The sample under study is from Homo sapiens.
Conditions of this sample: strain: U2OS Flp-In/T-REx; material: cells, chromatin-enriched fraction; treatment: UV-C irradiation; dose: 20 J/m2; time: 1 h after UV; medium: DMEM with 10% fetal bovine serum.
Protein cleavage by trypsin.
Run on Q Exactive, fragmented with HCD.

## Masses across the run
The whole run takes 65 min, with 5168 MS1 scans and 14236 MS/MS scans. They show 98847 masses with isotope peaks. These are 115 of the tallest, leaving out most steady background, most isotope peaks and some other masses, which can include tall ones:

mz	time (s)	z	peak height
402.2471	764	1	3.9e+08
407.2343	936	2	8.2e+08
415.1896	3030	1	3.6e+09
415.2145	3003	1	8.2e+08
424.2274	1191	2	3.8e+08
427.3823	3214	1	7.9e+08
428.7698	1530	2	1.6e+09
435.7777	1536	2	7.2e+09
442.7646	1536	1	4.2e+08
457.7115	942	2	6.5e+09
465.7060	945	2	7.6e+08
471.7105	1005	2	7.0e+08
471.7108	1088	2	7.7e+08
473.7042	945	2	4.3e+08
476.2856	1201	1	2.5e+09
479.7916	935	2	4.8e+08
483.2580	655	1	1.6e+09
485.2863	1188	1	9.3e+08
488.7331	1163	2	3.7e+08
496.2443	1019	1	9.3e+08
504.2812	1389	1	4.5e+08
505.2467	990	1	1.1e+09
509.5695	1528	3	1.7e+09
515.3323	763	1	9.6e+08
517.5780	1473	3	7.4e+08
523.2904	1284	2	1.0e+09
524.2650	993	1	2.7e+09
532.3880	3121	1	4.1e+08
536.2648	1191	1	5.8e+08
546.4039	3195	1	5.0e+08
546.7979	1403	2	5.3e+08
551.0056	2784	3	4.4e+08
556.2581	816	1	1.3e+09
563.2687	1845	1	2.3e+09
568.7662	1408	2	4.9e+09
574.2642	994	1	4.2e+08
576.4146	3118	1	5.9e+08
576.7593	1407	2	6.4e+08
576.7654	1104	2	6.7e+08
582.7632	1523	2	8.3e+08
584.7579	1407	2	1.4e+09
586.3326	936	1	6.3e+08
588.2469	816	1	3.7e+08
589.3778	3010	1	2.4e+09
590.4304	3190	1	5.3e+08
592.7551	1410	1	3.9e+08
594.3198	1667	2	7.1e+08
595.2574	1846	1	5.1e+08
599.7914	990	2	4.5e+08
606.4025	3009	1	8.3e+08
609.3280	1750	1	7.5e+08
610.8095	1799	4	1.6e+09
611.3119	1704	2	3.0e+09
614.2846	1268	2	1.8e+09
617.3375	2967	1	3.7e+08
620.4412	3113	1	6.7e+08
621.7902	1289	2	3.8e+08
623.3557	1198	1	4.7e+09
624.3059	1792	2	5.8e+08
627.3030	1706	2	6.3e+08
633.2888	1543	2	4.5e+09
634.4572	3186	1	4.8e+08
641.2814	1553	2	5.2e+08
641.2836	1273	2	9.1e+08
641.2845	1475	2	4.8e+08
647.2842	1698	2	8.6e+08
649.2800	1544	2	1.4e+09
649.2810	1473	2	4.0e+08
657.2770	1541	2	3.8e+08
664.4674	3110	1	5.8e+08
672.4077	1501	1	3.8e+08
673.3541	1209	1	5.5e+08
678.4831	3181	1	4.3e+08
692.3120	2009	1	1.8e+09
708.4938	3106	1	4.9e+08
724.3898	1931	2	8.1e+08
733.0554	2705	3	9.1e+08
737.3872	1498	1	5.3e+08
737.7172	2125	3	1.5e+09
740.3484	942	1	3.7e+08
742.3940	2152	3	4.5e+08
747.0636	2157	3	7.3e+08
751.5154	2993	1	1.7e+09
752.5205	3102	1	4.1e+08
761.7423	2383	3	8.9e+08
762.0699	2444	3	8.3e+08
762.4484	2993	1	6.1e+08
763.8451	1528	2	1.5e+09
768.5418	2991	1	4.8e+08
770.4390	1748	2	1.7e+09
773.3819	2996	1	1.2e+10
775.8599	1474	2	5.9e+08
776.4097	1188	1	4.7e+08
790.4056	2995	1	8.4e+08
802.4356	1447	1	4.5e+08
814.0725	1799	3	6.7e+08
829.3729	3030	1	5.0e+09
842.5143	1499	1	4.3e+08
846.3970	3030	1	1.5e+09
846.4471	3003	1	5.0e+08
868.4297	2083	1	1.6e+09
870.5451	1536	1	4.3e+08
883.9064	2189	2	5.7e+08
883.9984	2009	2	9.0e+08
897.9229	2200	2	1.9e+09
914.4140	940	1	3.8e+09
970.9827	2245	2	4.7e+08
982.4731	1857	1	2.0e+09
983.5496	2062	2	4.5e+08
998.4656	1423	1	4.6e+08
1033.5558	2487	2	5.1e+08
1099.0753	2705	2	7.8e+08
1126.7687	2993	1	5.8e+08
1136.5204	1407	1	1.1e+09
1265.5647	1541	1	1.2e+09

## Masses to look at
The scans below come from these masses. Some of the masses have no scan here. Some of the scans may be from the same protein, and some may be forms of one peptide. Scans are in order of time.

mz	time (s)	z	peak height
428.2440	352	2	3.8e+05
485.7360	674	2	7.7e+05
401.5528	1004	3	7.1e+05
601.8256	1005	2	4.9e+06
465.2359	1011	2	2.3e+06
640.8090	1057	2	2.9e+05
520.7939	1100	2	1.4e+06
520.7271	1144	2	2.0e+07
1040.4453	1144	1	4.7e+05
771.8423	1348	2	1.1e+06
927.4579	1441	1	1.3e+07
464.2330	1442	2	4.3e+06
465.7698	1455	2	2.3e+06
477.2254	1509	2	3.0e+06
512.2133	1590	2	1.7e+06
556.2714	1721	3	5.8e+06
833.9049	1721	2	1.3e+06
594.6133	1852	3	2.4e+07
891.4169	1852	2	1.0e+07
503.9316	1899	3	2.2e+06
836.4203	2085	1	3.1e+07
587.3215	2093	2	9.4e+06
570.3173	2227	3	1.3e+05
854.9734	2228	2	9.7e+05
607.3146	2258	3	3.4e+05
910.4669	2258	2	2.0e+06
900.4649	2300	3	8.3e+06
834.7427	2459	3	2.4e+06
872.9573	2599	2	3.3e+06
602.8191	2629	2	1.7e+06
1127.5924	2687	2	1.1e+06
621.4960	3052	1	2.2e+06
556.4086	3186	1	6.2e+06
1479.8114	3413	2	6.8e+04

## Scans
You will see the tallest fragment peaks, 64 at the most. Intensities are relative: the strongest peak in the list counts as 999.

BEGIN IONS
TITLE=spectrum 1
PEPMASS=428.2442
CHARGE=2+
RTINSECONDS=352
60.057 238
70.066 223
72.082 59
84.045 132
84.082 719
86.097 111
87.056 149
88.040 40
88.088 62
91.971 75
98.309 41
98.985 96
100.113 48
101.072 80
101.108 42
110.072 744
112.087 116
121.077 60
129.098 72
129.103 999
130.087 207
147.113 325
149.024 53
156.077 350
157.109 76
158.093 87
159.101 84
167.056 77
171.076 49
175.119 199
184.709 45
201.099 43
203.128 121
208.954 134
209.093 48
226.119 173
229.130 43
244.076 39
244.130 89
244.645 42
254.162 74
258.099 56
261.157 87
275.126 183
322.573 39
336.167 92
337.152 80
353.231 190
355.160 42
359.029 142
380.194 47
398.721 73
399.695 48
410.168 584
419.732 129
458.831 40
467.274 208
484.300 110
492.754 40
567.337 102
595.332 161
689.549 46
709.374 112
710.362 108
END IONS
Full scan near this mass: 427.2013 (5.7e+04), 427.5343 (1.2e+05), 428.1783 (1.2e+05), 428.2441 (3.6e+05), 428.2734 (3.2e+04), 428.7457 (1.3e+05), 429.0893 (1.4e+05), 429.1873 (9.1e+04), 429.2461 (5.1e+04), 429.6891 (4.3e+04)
Call: RPVNQNK
Reliability: 0.98
Other possibilities: none in contention
Source protein: RNA-binding protein FXR1 (FXR1, P51114)
Ions assigned: 70.07 (imm(P)) | 72.08 (imm(V)) | 84.05 (imm(Q-17)) | 84.08 (imm(K-17)) | 87.06 (imm(N)) | 101.07 (imm(Q)) | 101.11 (imm(K)) | 112.09 (imm(R-17)) | 129.10 (y1-18) | 130.09 (y1-17) | 147.11 (y1) | 244.13 (y2-17) | 254.16 (b2) | 261.16 (y2) | 353.23 (b3) | 419.73 (p-17^2+) | 467.27 (b4) | 567.34 (a5) | 595.33 (b5) | 709.37 (b6)

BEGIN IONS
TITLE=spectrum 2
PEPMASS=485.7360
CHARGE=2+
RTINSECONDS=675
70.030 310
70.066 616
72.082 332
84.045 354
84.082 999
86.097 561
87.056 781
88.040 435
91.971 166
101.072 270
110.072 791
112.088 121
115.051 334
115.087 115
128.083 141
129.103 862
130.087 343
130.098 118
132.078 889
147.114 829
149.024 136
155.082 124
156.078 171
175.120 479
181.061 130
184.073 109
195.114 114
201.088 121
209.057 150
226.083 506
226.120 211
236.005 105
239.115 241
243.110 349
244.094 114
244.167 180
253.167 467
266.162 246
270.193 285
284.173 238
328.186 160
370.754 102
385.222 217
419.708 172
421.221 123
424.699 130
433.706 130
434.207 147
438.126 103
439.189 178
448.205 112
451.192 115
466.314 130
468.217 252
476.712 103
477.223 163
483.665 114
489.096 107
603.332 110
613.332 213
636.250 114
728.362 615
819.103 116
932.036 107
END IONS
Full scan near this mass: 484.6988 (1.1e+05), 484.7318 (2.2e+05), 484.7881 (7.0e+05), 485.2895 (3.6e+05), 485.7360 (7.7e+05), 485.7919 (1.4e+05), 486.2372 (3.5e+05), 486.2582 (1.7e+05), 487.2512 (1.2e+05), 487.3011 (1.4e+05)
Call: NQDDLTHK
Reliability: 0.99
Other possibilities: none in contention
Source protein: DNA-directed RNA polymerase II subunit RPB1 (POLR2A, P24928)
Ions assigned: 84.05 (imm(Q-17)) | 84.08 (imm(K-17)) | 86.10 (imm(L/I)) | 87.06 (a1) | 88.04 (imm(D)) | 101.07 (imm(Q)) | 110.07 (imm(H)) | 129.10 (y1-18) | 130.09 (y1-17) | 147.11 (y1) | 226.08 (b2-17) | 243.11 (b2) | 266.16 (y2-18) | 284.17 (y2) | 385.22 (y3) | 419.71 (y7-18^2+) | 477.22 (p-17^2+) | 613.33 (y5) | 728.36 (y6)

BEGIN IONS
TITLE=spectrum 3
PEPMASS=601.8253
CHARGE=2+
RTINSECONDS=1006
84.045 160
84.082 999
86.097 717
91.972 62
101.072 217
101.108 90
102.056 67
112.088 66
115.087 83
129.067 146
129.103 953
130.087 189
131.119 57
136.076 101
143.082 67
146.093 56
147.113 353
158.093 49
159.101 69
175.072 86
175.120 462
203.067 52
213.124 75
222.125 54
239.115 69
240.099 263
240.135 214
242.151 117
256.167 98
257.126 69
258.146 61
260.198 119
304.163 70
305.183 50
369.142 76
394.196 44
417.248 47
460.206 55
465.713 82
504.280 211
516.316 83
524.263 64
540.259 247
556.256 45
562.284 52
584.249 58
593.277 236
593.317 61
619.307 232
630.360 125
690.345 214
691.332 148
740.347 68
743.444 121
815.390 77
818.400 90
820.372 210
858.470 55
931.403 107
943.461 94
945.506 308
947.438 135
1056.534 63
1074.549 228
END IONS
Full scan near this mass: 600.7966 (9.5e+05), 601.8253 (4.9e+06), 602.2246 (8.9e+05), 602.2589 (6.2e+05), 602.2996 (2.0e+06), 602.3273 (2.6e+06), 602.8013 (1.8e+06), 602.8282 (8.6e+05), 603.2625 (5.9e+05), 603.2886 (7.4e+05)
Call: KESDLNGAQIK
Reliability: 0.99
Other possibilities: none in contention
Source protein: Lamin-B1 (LMNB1, P20700)
Ions assigned: 84.05 (imm(E-18)) | 84.08 (imm(K-17)) | 86.10 (imm(L/I)) | 101.07 (imm(Q)) | 101.11 (a1) | 102.06 (imm(E)) | 129.10 (y1-18) | 130.09 (y1-17) | 147.11 (y1) | 240.14 (b2-18) | 257.13 (int(GAQ)) | 258.15 (b2) | 260.20 (y2) | 460.21 (b4) | 516.32 (y5) | 593.32 (p-17^2+) | 630.36 (y6) | 743.44 (y7) | 815.39 (b8) | 858.47 (y8) | 943.46 (b9) | 945.51 (y9) | 1056.53 (b10) | 1074.55 (y10)

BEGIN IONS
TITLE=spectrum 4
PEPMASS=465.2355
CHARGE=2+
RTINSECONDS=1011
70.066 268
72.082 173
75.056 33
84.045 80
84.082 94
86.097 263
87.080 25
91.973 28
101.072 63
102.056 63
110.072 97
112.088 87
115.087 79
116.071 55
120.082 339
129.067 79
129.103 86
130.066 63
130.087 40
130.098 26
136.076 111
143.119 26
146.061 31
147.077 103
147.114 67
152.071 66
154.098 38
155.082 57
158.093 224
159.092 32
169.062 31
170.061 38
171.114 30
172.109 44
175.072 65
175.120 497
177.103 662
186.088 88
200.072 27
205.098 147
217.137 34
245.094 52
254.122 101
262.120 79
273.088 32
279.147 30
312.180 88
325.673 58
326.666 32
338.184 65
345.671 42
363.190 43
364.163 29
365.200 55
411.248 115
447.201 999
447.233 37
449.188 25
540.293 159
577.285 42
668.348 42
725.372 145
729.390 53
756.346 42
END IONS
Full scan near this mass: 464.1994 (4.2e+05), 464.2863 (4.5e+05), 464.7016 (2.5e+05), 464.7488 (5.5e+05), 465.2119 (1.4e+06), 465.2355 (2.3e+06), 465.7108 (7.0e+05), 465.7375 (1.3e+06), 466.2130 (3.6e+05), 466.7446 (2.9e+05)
Call: GFGQEVHR
Reliability: 0.99
Other possibilities: none in contention
Source protein: SR-related and CTD-associated factor 8 (SCAF8, Q9UPN6)
Ions assigned: 72.08 (imm(V)) | 84.05 (imm(E-18)) | 101.07 (imm(Q)) | 102.06 (imm(E)) | 110.07 (imm(H)) | 112.09 (imm(R-17)) | 120.08 (imm(F)) | 158.09 (y1-17) | 175.12 (y1) | 177.10 (a2) | 186.09 (int(GQ)) | 205.10 (b2) | 262.12 (b3) | 312.18 (y2) | 325.67 (y5-18^2+) | 363.19 (y6^2+) | 411.25 (y3) | 540.29 (y4) | 668.35 (y5) | 725.37 (y6)

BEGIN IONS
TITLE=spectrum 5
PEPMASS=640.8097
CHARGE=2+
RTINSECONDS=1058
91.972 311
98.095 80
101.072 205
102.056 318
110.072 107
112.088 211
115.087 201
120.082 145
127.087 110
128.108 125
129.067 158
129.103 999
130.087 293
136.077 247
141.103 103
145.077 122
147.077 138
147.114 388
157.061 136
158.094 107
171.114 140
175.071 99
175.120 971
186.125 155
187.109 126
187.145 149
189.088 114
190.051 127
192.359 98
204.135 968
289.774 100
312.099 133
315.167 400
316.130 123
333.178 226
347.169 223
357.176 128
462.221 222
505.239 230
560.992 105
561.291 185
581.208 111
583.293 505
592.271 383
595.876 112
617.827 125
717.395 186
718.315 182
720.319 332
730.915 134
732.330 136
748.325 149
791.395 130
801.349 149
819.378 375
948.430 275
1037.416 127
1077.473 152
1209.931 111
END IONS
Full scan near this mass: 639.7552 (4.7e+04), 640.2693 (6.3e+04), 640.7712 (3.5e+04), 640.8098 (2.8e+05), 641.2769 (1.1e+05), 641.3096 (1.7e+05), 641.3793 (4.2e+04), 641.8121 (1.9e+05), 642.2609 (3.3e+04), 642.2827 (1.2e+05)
Call: YYHRAGAEEGK
Reliability: 0.90
Other possibilities: none in contention
Source protein: Isoform 2 of Mitochondrial intermembrane space import and assembly protein 40 (CHCHD4, Q8N4Q1-2)
Ions assigned: 102.06 (imm(E)) | 110.07 (imm(H)) | 112.09 (imm(R-17)) | 129.10 (y1-18) | 130.09 (y1-17) | 136.08 (imm(Y)) | 147.11 (y1) | 186.13 (y2-18) | 187.11 (y2-17) | 204.14 (y2) | 315.17 (y3-18) | 333.18 (y3) | 462.22 (y4) | 791.40 (a7) | 819.38 (b7) | 948.43 (b8) | 1077.47 (b9)

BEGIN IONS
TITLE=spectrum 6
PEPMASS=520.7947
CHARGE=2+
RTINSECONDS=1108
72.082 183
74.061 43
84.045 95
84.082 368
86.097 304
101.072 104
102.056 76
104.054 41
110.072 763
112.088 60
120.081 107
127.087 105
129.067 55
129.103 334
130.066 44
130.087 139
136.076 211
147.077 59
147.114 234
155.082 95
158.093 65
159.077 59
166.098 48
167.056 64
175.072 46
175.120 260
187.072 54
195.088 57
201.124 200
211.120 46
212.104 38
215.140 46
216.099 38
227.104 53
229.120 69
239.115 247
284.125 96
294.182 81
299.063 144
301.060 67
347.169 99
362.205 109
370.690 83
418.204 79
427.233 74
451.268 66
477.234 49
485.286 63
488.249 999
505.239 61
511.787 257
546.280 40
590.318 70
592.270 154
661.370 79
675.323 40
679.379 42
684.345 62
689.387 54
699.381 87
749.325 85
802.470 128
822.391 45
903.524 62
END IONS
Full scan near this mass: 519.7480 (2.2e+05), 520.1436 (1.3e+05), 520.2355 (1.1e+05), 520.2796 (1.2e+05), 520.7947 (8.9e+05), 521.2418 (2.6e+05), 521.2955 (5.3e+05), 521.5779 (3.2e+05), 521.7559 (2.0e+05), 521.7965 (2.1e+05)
Call: HTLVLDSQK
Reliability: 0.99
Other possibilities: none in contention
Source protein: Protein RCC2 (RCC2, Q9P258)
Ions assigned: 72.08 (imm(V)) | 74.06 (imm(T)) | 84.05 (imm(Q-17)) | 84.08 (imm(K-17)) | 86.10 (imm(L/I)) | 101.07 (imm(Q)) | 110.07 (imm(H)) | 129.10 (y1-18) | 130.09 (y1-17) | 147.11 (y1) | 211.12 (a2) | 239.12 (b2) | 362.21 (y3) | 451.27 (b4) | 477.23 (y4) | 511.79 (p-18^2+) | 590.32 (y5) | 661.37 (b6-18) | 679.38 (b6) | 689.39 (y6) | 802.47 (y7) | 903.52 (y8)

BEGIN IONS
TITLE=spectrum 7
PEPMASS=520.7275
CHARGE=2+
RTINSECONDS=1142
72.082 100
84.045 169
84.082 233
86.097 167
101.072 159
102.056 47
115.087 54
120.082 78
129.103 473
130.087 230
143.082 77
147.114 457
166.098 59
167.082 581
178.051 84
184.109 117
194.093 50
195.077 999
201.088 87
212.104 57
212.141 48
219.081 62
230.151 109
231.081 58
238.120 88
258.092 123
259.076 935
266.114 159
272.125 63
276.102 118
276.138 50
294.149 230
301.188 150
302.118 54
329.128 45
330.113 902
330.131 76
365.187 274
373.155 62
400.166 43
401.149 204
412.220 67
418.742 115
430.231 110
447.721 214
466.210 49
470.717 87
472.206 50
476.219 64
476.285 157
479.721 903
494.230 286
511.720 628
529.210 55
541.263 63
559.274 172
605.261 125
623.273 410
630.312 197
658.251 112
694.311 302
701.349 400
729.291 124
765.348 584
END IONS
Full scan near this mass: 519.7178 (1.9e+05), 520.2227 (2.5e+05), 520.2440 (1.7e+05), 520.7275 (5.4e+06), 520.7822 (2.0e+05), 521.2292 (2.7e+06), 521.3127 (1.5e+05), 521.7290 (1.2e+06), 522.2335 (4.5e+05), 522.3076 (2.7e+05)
Call: QM(ox)AAEEAM(ox)K
Reliability: 0.99
Other possibilities: none in contention
Source protein: Double-stranded RNA-specific adenosine deaminase (ADAR, P55265)
Ions assigned: 84.05 (imm(E-18)) | 84.08 (imm(K-17)) | 101.07 (a1) | 102.06 (imm(E)) | 115.09 (int(AA-28)) | 129.10 (y1-18) | 130.09 (y1-17) | 143.08 (int(AA)) | 147.11 (y1) | 201.09 (int(AE)) | 212.10 (b2-64) | 219.08 (int(M(ox)A)) | 230.15 (y2-64) | 258.09 (b2-18) | 259.08 (b2-17) | 272.13 (int(AAE)) | 276.10 (b2) | 276.14 (y2-18) | 294.15 (y2) | 301.19 (y3-64) | 329.13 (b3-18) | 330.11 (b3-17) | 330.13 (int(AEE)) | 365.19 (y3) | 400.17 (b4-18) | 401.15 (b4-17) | 430.23 (y4-64) | 476.22 (y4-18) | 494.23 (y4) | 511.72 (p-18^2+) | 529.21 (b5-18) | 559.27 (y5-64) | 605.26 (y5-18) | 623.27 (y5) | 630.31 (y6-64) | 658.25 (b6-18) | 694.31 (y6) | 701.35 (y7-64) | 729.29 (b7-18) | 765.35 (y7)

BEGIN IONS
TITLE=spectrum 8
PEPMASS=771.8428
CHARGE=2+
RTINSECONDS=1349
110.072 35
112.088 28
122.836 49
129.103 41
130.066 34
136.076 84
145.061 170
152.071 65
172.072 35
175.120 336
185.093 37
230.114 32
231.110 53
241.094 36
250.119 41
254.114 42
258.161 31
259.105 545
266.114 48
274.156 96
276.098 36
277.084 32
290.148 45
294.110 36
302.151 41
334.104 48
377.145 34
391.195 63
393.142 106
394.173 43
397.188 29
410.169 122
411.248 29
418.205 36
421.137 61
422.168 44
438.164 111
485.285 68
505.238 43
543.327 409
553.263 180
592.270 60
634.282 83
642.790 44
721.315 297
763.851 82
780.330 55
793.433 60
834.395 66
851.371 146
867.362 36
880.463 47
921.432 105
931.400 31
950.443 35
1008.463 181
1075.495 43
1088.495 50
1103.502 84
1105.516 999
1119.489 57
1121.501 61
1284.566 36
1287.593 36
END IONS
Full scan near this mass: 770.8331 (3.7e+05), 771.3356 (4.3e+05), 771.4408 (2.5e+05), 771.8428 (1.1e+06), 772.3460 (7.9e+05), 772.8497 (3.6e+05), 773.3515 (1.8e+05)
Call: unknown

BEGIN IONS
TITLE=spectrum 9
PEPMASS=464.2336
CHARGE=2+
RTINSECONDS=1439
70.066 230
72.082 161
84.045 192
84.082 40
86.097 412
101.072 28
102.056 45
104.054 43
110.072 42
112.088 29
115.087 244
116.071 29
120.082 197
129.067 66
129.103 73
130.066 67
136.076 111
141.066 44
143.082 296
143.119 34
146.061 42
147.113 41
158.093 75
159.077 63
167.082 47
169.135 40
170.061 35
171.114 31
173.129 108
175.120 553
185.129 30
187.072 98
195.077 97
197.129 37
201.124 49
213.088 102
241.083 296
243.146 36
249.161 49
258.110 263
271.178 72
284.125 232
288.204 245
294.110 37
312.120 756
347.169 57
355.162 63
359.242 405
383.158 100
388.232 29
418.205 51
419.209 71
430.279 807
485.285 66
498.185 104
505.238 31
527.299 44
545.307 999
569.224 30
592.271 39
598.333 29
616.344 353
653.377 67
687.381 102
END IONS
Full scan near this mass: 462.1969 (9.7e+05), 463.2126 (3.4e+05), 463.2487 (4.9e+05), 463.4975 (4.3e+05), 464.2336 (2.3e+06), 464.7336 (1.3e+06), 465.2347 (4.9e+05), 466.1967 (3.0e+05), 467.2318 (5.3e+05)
Call: (pyro)-QEAADAALR
Reliability: 0.99
Other possibilities: none in contention
Source protein: Double-stranded RNA-specific adenosine deaminase (ADAR, P55265)
Ions assigned: 84.05 (a1) | 86.10 (imm(L/I)) | 101.07 (imm(Q)) | 102.06 (imm(E)) | 112.09 (imm(R-17)) | 115.09 (int(AA-28)) | 143.08 (int(AA)) | 158.09 (y1-17) | 159.08 (int(AD-28)) | 175.12 (y1) | 185.13 (int(AL)) | 187.07 (int(AD)) | 213.09 (a2) | 241.08 (b2) | 258.11 (int(AAD)) | 271.18 (y2-17) | 284.13 (a3) | 288.20 (y2) | 294.11 (b3-18) | 312.12 (b3) | 355.16 (a4) | 359.24 (y3) | 383.16 (b4) | 430.28 (y4) | 498.19 (b5) | 527.30 (y5-18) | 545.31 (y5) | 569.22 (b6) | 598.33 (y6-18) | 616.34 (y6) | 687.38 (y7)

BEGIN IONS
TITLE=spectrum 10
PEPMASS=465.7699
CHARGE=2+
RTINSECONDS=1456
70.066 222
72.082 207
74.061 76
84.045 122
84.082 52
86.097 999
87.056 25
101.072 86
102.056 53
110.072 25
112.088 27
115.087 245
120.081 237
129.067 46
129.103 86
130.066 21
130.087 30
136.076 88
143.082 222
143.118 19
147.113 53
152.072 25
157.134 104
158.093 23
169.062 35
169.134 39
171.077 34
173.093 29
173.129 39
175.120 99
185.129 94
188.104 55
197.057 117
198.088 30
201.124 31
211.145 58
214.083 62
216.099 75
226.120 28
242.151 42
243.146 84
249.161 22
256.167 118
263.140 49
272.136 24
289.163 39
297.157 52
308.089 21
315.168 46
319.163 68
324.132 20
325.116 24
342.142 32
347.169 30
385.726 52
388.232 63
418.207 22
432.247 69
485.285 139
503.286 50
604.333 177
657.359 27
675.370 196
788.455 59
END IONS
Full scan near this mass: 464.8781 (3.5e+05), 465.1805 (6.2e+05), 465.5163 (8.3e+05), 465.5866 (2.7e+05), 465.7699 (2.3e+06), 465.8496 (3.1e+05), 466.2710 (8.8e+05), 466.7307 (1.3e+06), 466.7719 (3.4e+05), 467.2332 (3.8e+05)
Call: AALATALGDK
Reliability: 0.99
Other possibilities: none in contention
Source protein: Lamin-B1 (LMNB1, P20700)
Ions assigned: 74.06 (imm(T)) | 84.08 (imm(K-17)) | 86.10 (imm(L/I)) | 115.09 (a2) | 129.10 (y1-18) | 130.09 (y1-17) | 143.08 (b2) | 147.11 (y1) | 157.13 (int(AL-28)) | 173.09 (int(AT)) | 185.13 (int(AL)) | 242.15 (int(ALG)) | 256.17 (b3) | 319.16 (y3) | 385.73 (y8-18^2+) | 432.25 (y4) | 503.29 (y5) | 604.33 (y6) | 657.36 (y7-18) | 675.37 (y7) | 788.46 (y8)

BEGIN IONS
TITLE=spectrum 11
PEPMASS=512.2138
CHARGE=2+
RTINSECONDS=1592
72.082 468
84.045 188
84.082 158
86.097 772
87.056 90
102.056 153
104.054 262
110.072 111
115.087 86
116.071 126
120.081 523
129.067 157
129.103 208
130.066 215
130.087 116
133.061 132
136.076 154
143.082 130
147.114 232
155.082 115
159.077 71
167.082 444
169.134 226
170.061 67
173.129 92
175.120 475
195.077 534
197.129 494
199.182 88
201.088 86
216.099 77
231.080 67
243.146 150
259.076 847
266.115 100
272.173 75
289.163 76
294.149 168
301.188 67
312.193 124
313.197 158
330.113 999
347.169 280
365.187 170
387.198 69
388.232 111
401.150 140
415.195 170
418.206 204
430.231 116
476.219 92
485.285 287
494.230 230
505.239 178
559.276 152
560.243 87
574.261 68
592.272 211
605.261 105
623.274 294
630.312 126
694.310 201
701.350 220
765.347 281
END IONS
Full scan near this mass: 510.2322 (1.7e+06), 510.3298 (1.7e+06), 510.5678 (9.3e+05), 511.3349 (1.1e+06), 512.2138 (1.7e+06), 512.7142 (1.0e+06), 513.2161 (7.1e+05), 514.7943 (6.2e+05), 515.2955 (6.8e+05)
Relative to scan 7, this peptide measures about 17.03 Da lighter. Shared peaks include scan 7's y1, y2, y3, y4, y5, y6 and y7. Moved by the same mass: scan 7's b2 to 259.08.
Call: (pyro)-QM(ox)AAEEAM(ox)K
Reliability: 0.99
Other possibilities: none in contention
Source protein: Double-stranded RNA-specific adenosine deaminase (ADAR, P55265)
Ions assigned: 84.05 (a1) | 84.08 (imm(K-17)) | 102.06 (imm(E)) | 104.05 (imm(M)) | 129.10 (y1-18) | 130.09 (y1-17) | 147.11 (y1) | 195.08 (b2-64) | 231.08 (a2) | 259.08 (b2) | 266.12 (b3-64) | 294.15 (y2) | 301.19 (y3-64) | 330.11 (b3) | 365.19 (y3) | 401.15 (b4) | 430.23 (y4-64) | 476.22 (y4-18) | 494.23 (y4) | 559.28 (y5-64) | 605.26 (y5-18) | 623.27 (y5) | 630.31 (y6-64) | 694.31 (y6) | 701.35 (y7-64) | 765.35 (y7)

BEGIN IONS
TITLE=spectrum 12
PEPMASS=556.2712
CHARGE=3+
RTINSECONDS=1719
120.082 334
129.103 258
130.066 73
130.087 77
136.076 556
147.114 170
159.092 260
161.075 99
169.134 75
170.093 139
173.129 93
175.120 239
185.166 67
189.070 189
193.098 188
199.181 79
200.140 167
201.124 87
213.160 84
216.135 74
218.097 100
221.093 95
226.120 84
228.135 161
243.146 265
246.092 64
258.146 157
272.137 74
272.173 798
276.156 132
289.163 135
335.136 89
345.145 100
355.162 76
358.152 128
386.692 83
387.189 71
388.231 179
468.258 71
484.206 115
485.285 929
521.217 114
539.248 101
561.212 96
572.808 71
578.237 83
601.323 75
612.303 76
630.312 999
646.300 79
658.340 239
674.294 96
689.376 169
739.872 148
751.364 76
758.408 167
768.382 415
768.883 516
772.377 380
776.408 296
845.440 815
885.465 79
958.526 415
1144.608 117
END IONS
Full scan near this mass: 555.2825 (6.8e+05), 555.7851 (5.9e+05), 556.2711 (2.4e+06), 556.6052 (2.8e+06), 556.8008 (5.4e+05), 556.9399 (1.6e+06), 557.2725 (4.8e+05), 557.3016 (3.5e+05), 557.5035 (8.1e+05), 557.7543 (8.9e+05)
Call: MGYGNWISKPQEEK
Reliability: 0.99
Other possibilities: none in contention
Source protein: Double-stranded RNA-specific adenosine deaminase (ADAR, P55265)
Ions assigned: 129.10 (y1-18) | 130.09 (y1-17) | 136.08 (imm(Y)) | 147.11 (y1) | 159.09 (imm(W)) | 161.08 (a2) | 173.13 (int(IS-28)) | 189.07 (b2) | 193.10 (int(GY-28)) | 201.12 (int(IS)) | 216.14 (int(SK)) | 221.09 (int(GY)) | 226.12 (int(PQ)) | 258.15 (y2-18) | 276.16 (y2) | 335.14 (int(YGN)) | 355.16 (int(PQE)) | 358.15 (int(GNW)) | 387.19 (y3-18) | 484.21 (int(PQEE)) | 521.22 (int(YGNW)) | 572.81 (y9^2+) | 612.30 (y5-18) | 630.31 (y5) | 658.34 (y11^2+) | 739.87 (y12^2+) | 758.41 (y6) | 768.38 (y13^2+) | 768.88 (y13^2+ M+1) | 845.44 (y7) | 958.53 (y8) | 1144.61 (y9)

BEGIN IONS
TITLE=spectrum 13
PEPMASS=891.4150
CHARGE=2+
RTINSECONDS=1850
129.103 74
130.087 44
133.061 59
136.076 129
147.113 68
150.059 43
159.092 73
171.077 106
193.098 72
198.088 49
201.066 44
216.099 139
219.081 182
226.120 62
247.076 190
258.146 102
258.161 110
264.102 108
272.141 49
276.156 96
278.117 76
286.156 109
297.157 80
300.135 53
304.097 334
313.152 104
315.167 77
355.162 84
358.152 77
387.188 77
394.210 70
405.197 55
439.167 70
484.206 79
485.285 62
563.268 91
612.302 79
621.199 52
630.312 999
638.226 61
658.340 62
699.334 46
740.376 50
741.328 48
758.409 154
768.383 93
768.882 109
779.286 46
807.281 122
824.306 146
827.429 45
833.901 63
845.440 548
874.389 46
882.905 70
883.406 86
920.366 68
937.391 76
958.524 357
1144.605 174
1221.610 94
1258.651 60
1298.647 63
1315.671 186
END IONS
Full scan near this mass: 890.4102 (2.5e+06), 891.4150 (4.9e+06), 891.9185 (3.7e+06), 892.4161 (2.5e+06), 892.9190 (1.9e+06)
Relative to scan 12, this peptide measures about 115.02 Da heavier. The peaks in common include that scan's y2, y5, y6, y7, y8, y9, y11^2+ and y13^2+. Shifted by that mass: scan 12's b2 to 304.10 (b3 here).
Call: DMGYGNWISKPQEEK
Reliability: 0.99
Other possibilities: none in contention
Source protein: Double-stranded RNA-specific adenosine deaminase (ADAR, P55265)
Ions assigned: 129.10 (y1-18) | 130.09 (y1-17) | 136.08 (imm(Y)) | 147.11 (y1) | 159.09 (imm(W)) | 219.08 (a2) | 226.12 (int(PQ)) | 247.08 (b2) | 258.15 (y2-18) | 276.16 (y2) | 278.12 (int(GYG)) | 304.10 (b3) | 355.16 (int(PQE)) | 358.15 (int(GNW)) | 387.19 (y3-18) | 405.20 (y3) | 484.21 (int(PQEE)) | 612.30 (y5-18) | 621.20 (b6-17) | 630.31 (y5) | 638.23 (b6) | 658.34 (y11^2+) | 758.41 (y6) | 768.38 (y13^2+) | 768.88 (y13^2+ M+1) | 807.28 (b7-17) | 824.31 (b7) | 827.43 (y7-18) | 833.90 (y14^2+) | 845.44 (y7) | 882.91 (p-17^2+) | 883.41 (p-17^2+ M+1) | 920.37 (b8-17) | 937.39 (b8) | 958.52 (y8) | 1144.61 (y9) | 1258.65 (y10) | 1298.65 (y11-17) | 1315.67 (y11)

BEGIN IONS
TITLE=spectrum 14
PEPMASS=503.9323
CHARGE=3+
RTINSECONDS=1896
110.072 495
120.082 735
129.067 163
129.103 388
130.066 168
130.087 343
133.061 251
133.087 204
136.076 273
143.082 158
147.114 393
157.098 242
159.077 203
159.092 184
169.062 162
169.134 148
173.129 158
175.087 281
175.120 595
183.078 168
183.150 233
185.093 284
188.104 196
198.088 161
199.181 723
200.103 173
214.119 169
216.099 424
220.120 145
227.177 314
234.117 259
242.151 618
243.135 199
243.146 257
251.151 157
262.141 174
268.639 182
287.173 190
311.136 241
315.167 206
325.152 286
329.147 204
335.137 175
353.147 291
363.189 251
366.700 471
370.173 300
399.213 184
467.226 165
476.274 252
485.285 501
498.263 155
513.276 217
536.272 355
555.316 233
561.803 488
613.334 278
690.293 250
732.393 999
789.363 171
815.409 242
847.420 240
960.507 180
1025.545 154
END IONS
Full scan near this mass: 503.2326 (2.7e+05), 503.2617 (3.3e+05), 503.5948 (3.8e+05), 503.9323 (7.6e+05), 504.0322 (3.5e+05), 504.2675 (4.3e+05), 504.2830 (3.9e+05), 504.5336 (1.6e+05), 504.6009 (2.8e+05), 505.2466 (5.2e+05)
Call: QGTTPPIW(ox)HLTDK
Reliability: 0.70
Other possibilities: none in contention
Source protein: Double-stranded RNA-specific adenosine deaminase (ADAR, P55265), if the peptide is right
Ions assigned: 110.07 (imm(H)) | 129.10 (y1-18) | 130.09 (y1-17) | 147.11 (y1) | 159.09 (imm(W)) | 169.06 (b2-17) | 262.14 (y2) | 363.19 (y3) | 370.17 (b4-18) | 467.23 (b5-18) | 476.27 (y4) | 513.28 (y8^2+) | 561.80 (y9^2+) | 613.33 (y5) | 815.41 (y6) | 1025.55 (y8)

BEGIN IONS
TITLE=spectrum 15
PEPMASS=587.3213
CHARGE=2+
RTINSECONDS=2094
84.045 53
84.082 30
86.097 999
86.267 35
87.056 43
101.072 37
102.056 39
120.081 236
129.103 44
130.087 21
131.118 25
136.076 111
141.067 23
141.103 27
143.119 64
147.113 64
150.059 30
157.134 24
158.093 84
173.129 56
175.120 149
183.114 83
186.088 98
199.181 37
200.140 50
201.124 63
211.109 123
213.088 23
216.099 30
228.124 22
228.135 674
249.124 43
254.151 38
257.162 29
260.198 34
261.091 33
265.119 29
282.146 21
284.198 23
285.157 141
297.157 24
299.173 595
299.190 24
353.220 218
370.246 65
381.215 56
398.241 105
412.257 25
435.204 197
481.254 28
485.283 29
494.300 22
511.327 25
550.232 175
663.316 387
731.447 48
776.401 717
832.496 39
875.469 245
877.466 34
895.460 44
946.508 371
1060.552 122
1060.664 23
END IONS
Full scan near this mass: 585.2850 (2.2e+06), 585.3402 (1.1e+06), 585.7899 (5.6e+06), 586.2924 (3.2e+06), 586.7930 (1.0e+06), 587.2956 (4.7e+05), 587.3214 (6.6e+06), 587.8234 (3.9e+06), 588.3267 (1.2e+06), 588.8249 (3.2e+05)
Call: INAVLIDMER
Reliability: 0.99
Other possibilities: none in contention
Source protein: Double-stranded RNA-specific adenosine deaminase (ADAR, P55265)
Ions assigned: 84.05 (imm(E-18)) | 86.10 (imm(L/I)) | 87.06 (imm(N)) | 102.06 (imm(E)) | 158.09 (y1-17) | 175.12 (y1) | 186.09 (int(NA)) | 200.14 (a2) | 211.11 (b2-17) | 228.14 (b2) | 261.09 (int(ME)) | 282.15 (b3-17) | 284.20 (int(AVL)) | 285.16 (int(NAV)) | 299.17 (b3) | 370.25 (a4) | 381.22 (b4-17) | 398.24 (b4) | 435.20 (y3) | 494.30 (b5-17) | 511.33 (b5) | 550.23 (y4) | 663.32 (y5) | 776.40 (y6) | 875.47 (y7) | 946.51 (y8) | 1060.55 (y9)

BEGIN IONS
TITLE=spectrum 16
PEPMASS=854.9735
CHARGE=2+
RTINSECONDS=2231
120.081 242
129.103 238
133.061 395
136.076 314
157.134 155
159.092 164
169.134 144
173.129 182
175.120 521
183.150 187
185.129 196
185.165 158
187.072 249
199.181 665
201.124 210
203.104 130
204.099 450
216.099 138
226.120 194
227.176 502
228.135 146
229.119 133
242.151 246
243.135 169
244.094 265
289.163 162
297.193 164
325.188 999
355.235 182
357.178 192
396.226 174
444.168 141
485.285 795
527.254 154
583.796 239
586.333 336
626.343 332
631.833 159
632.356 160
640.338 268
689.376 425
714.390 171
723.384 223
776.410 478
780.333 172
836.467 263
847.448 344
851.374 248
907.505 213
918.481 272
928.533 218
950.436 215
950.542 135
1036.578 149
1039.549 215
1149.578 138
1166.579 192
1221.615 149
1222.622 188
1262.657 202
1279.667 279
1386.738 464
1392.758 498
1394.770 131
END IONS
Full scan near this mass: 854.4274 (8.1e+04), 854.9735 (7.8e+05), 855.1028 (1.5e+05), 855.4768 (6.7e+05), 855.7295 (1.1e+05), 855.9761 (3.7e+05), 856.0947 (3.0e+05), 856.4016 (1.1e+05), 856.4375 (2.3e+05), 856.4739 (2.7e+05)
Call: LLQDSLGGSAHSILIAN
Reliability: 0.99
Other possibilities: none in contention
Source protein: Kinesin-like protein KIF22 (KIF22, Q14807)
Ions assigned: 133.06 (y1) | 187.07 (y2-17) | 199.18 (a2) | 204.10 (y2) | 216.10 (int(GSA)) | 227.18 (b2) | 228.14 (int(LGG)) | 355.24 (b3) | 357.18 (int(LQD)) | 583.80 (b12^2+) | 640.34 (b13^2+) | 907.51 (y9-18) | 1039.55 (y11) | 1166.58 (b12) | 1279.67 (b13) | 1392.76 (b14)

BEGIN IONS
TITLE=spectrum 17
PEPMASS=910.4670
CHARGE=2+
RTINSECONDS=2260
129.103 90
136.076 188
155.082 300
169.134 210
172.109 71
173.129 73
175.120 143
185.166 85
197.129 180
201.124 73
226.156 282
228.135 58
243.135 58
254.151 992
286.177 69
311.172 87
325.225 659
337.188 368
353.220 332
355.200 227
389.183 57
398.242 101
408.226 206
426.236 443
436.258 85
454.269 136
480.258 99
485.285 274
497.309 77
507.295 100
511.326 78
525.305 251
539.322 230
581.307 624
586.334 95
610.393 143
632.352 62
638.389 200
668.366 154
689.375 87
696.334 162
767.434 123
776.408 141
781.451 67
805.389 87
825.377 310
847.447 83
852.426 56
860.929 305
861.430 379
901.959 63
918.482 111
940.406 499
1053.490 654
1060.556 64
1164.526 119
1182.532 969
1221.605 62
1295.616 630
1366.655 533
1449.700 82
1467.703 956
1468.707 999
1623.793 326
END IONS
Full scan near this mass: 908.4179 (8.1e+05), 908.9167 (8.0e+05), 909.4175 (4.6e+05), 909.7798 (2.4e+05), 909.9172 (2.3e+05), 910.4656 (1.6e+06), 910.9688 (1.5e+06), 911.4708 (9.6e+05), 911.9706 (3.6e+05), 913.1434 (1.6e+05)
Call: VPGVTAIELDEDTGTFR
Reliability: 0.99
Other possibilities: none in contention
Source protein: RNA-binding protein FXR1 (FXR1, P51114)
Ions assigned: 155.08 (int(PG)) | 169.13 (a2) | 173.13 (int(VT-28)) | 175.12 (y1) | 197.13 (b2) | 201.12 (int(VT)) | 226.16 (a3) | 243.14 (int(IE)) | 254.15 (b3) | 286.18 (int(TAI)) | 325.23 (a4) | 353.22 (b4) | 355.20 (int(PGVT)) | 426.24 (int(PGVTA)) | 436.26 (b5-18) | 454.27 (b5) | 480.26 (y4) | 497.31 (a6) | 507.30 (b6-18) | 525.31 (b6) | 539.32 (int(PGVTAI)) | 581.31 (y5) | 610.39 (a7) | 638.39 (b7) | 696.33 (y6) | 767.43 (b8) | 825.38 (y7) | 860.93 (y16^2+) | 861.43 (y16^2+ M+1) | 940.41 (y8) | 1053.49 (y9) | 1164.53 (y10-18) | 1182.53 (y10) | 1221.61 (b12-18) | 1295.62 (y11) | 1366.66 (y12) | 1449.70 (y13-18) | 1467.70 (y13) | 1468.71 (y13 M+1) | 1623.79 (y15)

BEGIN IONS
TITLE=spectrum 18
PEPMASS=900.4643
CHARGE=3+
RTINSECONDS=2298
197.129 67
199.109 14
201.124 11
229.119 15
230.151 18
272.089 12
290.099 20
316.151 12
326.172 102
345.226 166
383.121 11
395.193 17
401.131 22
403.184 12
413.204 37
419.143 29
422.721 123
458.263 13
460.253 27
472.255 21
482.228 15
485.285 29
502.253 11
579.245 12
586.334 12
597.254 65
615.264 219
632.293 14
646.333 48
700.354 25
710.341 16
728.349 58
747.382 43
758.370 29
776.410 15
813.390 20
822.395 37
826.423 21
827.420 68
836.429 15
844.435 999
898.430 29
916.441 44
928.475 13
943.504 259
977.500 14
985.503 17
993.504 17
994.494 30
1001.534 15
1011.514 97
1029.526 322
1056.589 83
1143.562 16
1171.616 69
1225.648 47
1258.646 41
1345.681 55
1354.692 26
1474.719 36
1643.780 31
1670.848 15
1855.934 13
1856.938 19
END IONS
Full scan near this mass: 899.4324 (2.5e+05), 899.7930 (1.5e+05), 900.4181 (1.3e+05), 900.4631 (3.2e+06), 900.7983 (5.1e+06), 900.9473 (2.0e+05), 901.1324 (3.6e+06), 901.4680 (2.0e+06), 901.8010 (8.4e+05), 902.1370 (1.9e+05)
Call: TKVENGEGTIPVESSDIVPTWDGIR
Reliability: 0.99
Other possibilities: none in contention
Source protein: Double-stranded RNA-specific adenosine deaminase (ADAR, P55265)
Ions assigned: 197.13 (int(PV)) | 199.11 (int(PT)) | 201.12 (int(VE-28)) | 229.12 (int(VE)) | 230.15 (b2) | 272.09 (int(SSD-18)) | 290.10 (int(SSD)) | 316.15 (int(VES)) | 326.17 (int(PVE)) | 345.23 (y3) | 403.18 (int(VESS)) | 413.20 (int(PVES)) | 419.14 (int(ESSD)) | 422.72 (y7^2+) | 458.26 (b4) | 460.25 (y4) | 472.26 (y8^2+) | 615.26 (int(PVESSD)) | 646.33 (y5) | 747.38 (y6) | 758.37 (b7) | 813.39 (b16-18^2+) | 822.40 (b16^2+) | 826.42 (y7-18) | 844.44 (y7) | 898.43 (b9-18) | 916.44 (b9) | 928.48 (b18^2+) | 943.50 (y8) | 1001.53 (a10) | 1011.51 (b10-18) | 1029.53 (b10) | 1056.59 (y9) | 1171.62 (y10) | 1225.65 (b12) | 1258.65 (y11) | 1345.68 (y12) | 1354.69 (b13) | 1474.72 (y13) | 1643.78 (b16) | 1670.85 (y15) | 1855.93 (b18) | 1856.94 (b18 M+1)

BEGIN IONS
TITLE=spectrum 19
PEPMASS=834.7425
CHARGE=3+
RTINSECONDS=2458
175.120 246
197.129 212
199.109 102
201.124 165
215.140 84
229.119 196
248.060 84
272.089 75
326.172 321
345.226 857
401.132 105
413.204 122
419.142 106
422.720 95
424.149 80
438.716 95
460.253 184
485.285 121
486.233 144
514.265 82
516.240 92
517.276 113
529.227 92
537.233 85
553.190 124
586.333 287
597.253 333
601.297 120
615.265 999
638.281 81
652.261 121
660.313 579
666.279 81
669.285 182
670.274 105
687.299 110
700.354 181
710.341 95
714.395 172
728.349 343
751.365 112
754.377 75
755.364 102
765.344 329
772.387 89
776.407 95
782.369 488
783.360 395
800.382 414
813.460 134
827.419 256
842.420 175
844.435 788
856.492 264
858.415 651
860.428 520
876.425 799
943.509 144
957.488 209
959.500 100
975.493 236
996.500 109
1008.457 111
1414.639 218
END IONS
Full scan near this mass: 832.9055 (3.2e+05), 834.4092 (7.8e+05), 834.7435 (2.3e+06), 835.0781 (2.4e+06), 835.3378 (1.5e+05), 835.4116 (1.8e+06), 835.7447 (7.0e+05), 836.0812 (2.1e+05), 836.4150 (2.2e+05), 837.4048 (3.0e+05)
Call: VENGEGTIPVESSDIVPTW(diox)DGIR
Reliability: 0.85
Other possibilities: none in contention
Source protein: Double-stranded RNA-specific adenosine deaminase (ADAR, P55265)
Ions assigned: 175.12 (y1) | 197.13 (int(PV)) | 199.11 (int(PT)) | 201.12 (a2) | 215.14 (int(TI)) | 229.12 (b2) | 326.17 (int(PVE)) | 345.23 (y3) | 413.20 (int(PVES)) | 419.14 (int(ESSD)) | 438.72 (y7^2+) | 460.25 (y4) | 529.23 (b5) | 615.27 (int(PVESSD)) | 660.31 (y5-18) | 669.29 (b7-18) | 670.27 (b7-17) | 687.30 (b7) | 772.39 (a8) | 782.37 (b8-18) | 783.36 (b8-17) | 800.38 (b8) | 858.42 (y7-18) | 876.43 (y7) | 957.49 (y8-18) | 975.49 (y8) | 996.50 (b10) | 1414.64 (b14)

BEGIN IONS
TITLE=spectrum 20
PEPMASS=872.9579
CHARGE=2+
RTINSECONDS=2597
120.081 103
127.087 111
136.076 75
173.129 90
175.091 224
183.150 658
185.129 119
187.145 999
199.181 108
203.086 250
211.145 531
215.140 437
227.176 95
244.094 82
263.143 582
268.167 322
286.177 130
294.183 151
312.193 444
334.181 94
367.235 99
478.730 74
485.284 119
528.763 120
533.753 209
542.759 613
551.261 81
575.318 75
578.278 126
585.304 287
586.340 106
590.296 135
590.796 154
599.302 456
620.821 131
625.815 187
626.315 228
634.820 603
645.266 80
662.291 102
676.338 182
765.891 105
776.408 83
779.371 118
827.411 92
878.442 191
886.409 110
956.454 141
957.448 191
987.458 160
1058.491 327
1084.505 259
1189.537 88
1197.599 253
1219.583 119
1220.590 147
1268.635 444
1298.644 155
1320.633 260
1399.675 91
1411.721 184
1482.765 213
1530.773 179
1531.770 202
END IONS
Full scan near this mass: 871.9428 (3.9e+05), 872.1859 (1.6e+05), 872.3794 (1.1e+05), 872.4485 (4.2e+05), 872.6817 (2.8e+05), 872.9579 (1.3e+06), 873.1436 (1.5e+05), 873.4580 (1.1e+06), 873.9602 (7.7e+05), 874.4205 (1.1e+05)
Call: TLPLTGSTFHDQIAML
Reliability: 0.99
Other possibilities: none in contention
Source protein: Double-stranded RNA-specific adenosine deaminase (ADAR, P55265)
Ions assigned: 120.08 (imm(F)) | 187.15 (a2) | 215.14 (b2) | 263.14 (y2) | 294.18 (b3-18) | 312.19 (b3) | 334.18 (y3) | 765.89 (y14^2+) | 827.41 (y7) | 957.45 (y8-17) | 1219.58 (y11) | 1220.59 (y11 M+1) | 1298.64 (b12) | 1320.63 (y12) | 1411.72 (b13) | 1482.77 (b14) | 1530.77 (y14) | 1531.77 (y14 M+1)

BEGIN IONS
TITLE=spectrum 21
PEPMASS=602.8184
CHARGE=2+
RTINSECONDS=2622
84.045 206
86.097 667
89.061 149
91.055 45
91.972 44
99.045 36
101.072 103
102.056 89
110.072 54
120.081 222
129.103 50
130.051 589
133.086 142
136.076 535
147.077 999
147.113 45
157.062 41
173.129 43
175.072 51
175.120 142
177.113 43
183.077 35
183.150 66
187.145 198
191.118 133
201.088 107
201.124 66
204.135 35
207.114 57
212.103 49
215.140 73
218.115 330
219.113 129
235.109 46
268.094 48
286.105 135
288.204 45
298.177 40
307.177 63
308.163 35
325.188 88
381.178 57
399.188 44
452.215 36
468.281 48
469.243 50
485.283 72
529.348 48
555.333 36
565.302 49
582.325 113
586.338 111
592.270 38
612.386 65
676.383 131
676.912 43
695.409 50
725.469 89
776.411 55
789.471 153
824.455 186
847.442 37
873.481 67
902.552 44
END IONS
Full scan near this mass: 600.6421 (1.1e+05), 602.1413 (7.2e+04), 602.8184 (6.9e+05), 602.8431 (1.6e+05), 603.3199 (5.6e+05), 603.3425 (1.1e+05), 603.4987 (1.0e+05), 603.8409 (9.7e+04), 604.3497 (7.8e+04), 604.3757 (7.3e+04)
Call: NPISGLLEYAQ
Reliability: 0.99
Other possibilities: none in contention
Source protein: Double-stranded RNA-specific adenosine deaminase (ADAR, P55265)
Ions assigned: 84.05 (imm(E-18)) | 86.10 (imm(L/I)) | 101.07 (imm(Q)) | 102.06 (imm(E)) | 130.05 (y1-17) | 136.08 (imm(Y)) | 147.08 (y1) | 173.13 (int(IS-28)) | 201.09 (y2-17) | 201.12 (int(IS)) | 207.11 (int(YA-28)) | 212.10 (b2) | 218.12 (y2) | 235.11 (int(YA)) | 298.18 (int(PIS)) | 307.18 (b3-18) | 308.16 (b3-17) | 325.19 (b3) | 381.18 (y3) | 452.22 (b5-17) | 468.28 (int(PISGL)) | 469.24 (b5) | 565.30 (b6-17) | 582.33 (b6) | 695.41 (b7) | 824.46 (b8)

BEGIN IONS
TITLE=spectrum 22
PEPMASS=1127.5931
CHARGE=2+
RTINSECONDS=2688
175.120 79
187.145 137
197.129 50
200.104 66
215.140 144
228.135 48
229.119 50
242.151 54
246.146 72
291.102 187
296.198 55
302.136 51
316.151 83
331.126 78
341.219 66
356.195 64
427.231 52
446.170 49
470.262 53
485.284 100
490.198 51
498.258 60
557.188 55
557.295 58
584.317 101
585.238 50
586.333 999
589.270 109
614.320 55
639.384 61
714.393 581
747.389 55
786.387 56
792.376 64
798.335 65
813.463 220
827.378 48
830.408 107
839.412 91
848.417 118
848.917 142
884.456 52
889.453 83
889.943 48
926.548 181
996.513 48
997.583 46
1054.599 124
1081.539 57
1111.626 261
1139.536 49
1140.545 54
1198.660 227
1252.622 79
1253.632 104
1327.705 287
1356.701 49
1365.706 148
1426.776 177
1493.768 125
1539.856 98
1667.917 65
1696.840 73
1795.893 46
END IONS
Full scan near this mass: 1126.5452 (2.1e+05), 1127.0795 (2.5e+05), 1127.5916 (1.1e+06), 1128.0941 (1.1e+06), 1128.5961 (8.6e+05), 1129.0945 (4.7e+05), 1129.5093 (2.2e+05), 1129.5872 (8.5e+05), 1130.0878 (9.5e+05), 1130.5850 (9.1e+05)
Call: LSDLQTQLSHEIQSDVLTIN
Reliability: 0.90
Other possibilities: none in contention
Source protein: DNA-directed RNA polymerase II subunit RPB3 (POLR2C, P19387)
Ions assigned: 228.14 (y2-18) | 229.12 (y2-17) | 246.15 (y2) | 316.15 (b3) | 557.30 (b5) | 747.39 (b13^2+) | 839.41 (b15-18^2+) | 848.42 (b15^2+) | 848.92 (b15^2+ M+1) | 996.51 (b18-17^2+) | 1252.62 (b11) | 1253.63 (b11 M+1) | 1365.71 (b12) | 1493.77 (b13)

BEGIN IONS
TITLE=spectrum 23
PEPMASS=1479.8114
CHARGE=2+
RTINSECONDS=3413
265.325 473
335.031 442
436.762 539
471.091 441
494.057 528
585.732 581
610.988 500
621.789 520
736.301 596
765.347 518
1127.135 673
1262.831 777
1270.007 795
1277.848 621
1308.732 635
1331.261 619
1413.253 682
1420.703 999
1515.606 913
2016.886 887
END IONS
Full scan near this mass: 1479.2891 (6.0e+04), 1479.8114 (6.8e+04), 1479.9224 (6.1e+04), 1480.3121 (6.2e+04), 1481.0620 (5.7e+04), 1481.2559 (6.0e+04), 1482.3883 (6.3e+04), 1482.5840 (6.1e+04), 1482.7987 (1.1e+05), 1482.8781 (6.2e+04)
Call: unassigned

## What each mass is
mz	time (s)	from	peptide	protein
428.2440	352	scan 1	RPVNQNK	FXR1
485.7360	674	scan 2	NQDDLTHK	POLR2A
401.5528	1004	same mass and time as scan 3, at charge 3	KESDLNGAQIK	LMNB1
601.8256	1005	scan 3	KESDLNGAQIK	LMNB1
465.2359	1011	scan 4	GFGQEVHR	SCAF8
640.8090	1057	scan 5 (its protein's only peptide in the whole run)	YYHRAGAEEGK	CHCHD4 (rests on one peptide)
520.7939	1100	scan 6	HTLVLDSQK	RCC2
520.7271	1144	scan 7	QM(ox)AAEEAM(ox)K	ADAR
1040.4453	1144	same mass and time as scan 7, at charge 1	QM(ox)AAEEAM(ox)K	ADAR
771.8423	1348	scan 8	no label	-
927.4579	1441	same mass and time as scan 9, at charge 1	(pyro)-QEAADAALR	ADAR
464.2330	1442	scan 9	(pyro)-QEAADAALR	ADAR
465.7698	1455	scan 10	AALATALGDK	LMNB1
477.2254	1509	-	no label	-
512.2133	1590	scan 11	(pyro)-QM(ox)AAEEAM(ox)K	ADAR
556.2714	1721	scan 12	MGYGNWISKPQEEK	ADAR
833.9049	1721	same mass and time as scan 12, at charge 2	MGYGNWISKPQEEK	ADAR
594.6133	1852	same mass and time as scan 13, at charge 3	DMGYGNWISKPQEEK	ADAR
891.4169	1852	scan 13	DMGYGNWISKPQEEK	ADAR
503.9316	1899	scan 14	QGTTPPIW(ox)HLTDK (uncertain)	ADAR, if the peptide is right
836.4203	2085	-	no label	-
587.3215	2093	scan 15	INAVLIDMER	ADAR
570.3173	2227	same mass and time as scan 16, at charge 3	LLQDSLGGSAHSILIAN	KIF22
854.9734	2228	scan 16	LLQDSLGGSAHSILIAN	KIF22
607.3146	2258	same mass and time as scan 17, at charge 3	VPGVTAIELDEDTGTFR	FXR1
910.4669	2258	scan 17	VPGVTAIELDEDTGTFR	FXR1
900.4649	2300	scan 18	TKVENGEGTIPVESSDIVPTWDGIR	ADAR
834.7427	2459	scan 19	VENGEGTIPVESSDIVPTW(diox)DGIR	ADAR
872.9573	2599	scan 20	TLPLTGSTFHDQIAML	ADAR
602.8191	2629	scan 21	NPISGLLEYAQ	ADAR
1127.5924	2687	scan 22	LSDLQTQLSHEIQSDVLTIN	POLR2C
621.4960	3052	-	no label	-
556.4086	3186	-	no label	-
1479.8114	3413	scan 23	no label	-

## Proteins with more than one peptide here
- Scans 1 and 17: 2 peptides of RNA-binding protein FXR1 (FXR1, P51114). These scans cover residues 113-119 and 247-263 of its 621 residues.
- Scans 3 and 10: 2 peptides of Lamin-B1 (LMNB1, P20700). These scans cover residues 124-134 and 147-156 of its 586 residues.
- Scans 7, 9, 11, 12, 13, 15, 18, 19, 20 and 21: 9 peptides of Double-stranded RNA-specific adenosine deaminase (ADAR, P55265). These scans cover residues 330-339, 503-513, 670-678, 782-790, 832-847, 1002-1026 and 1205-1219 of its 1226 residues. Scan 14 may belong here too.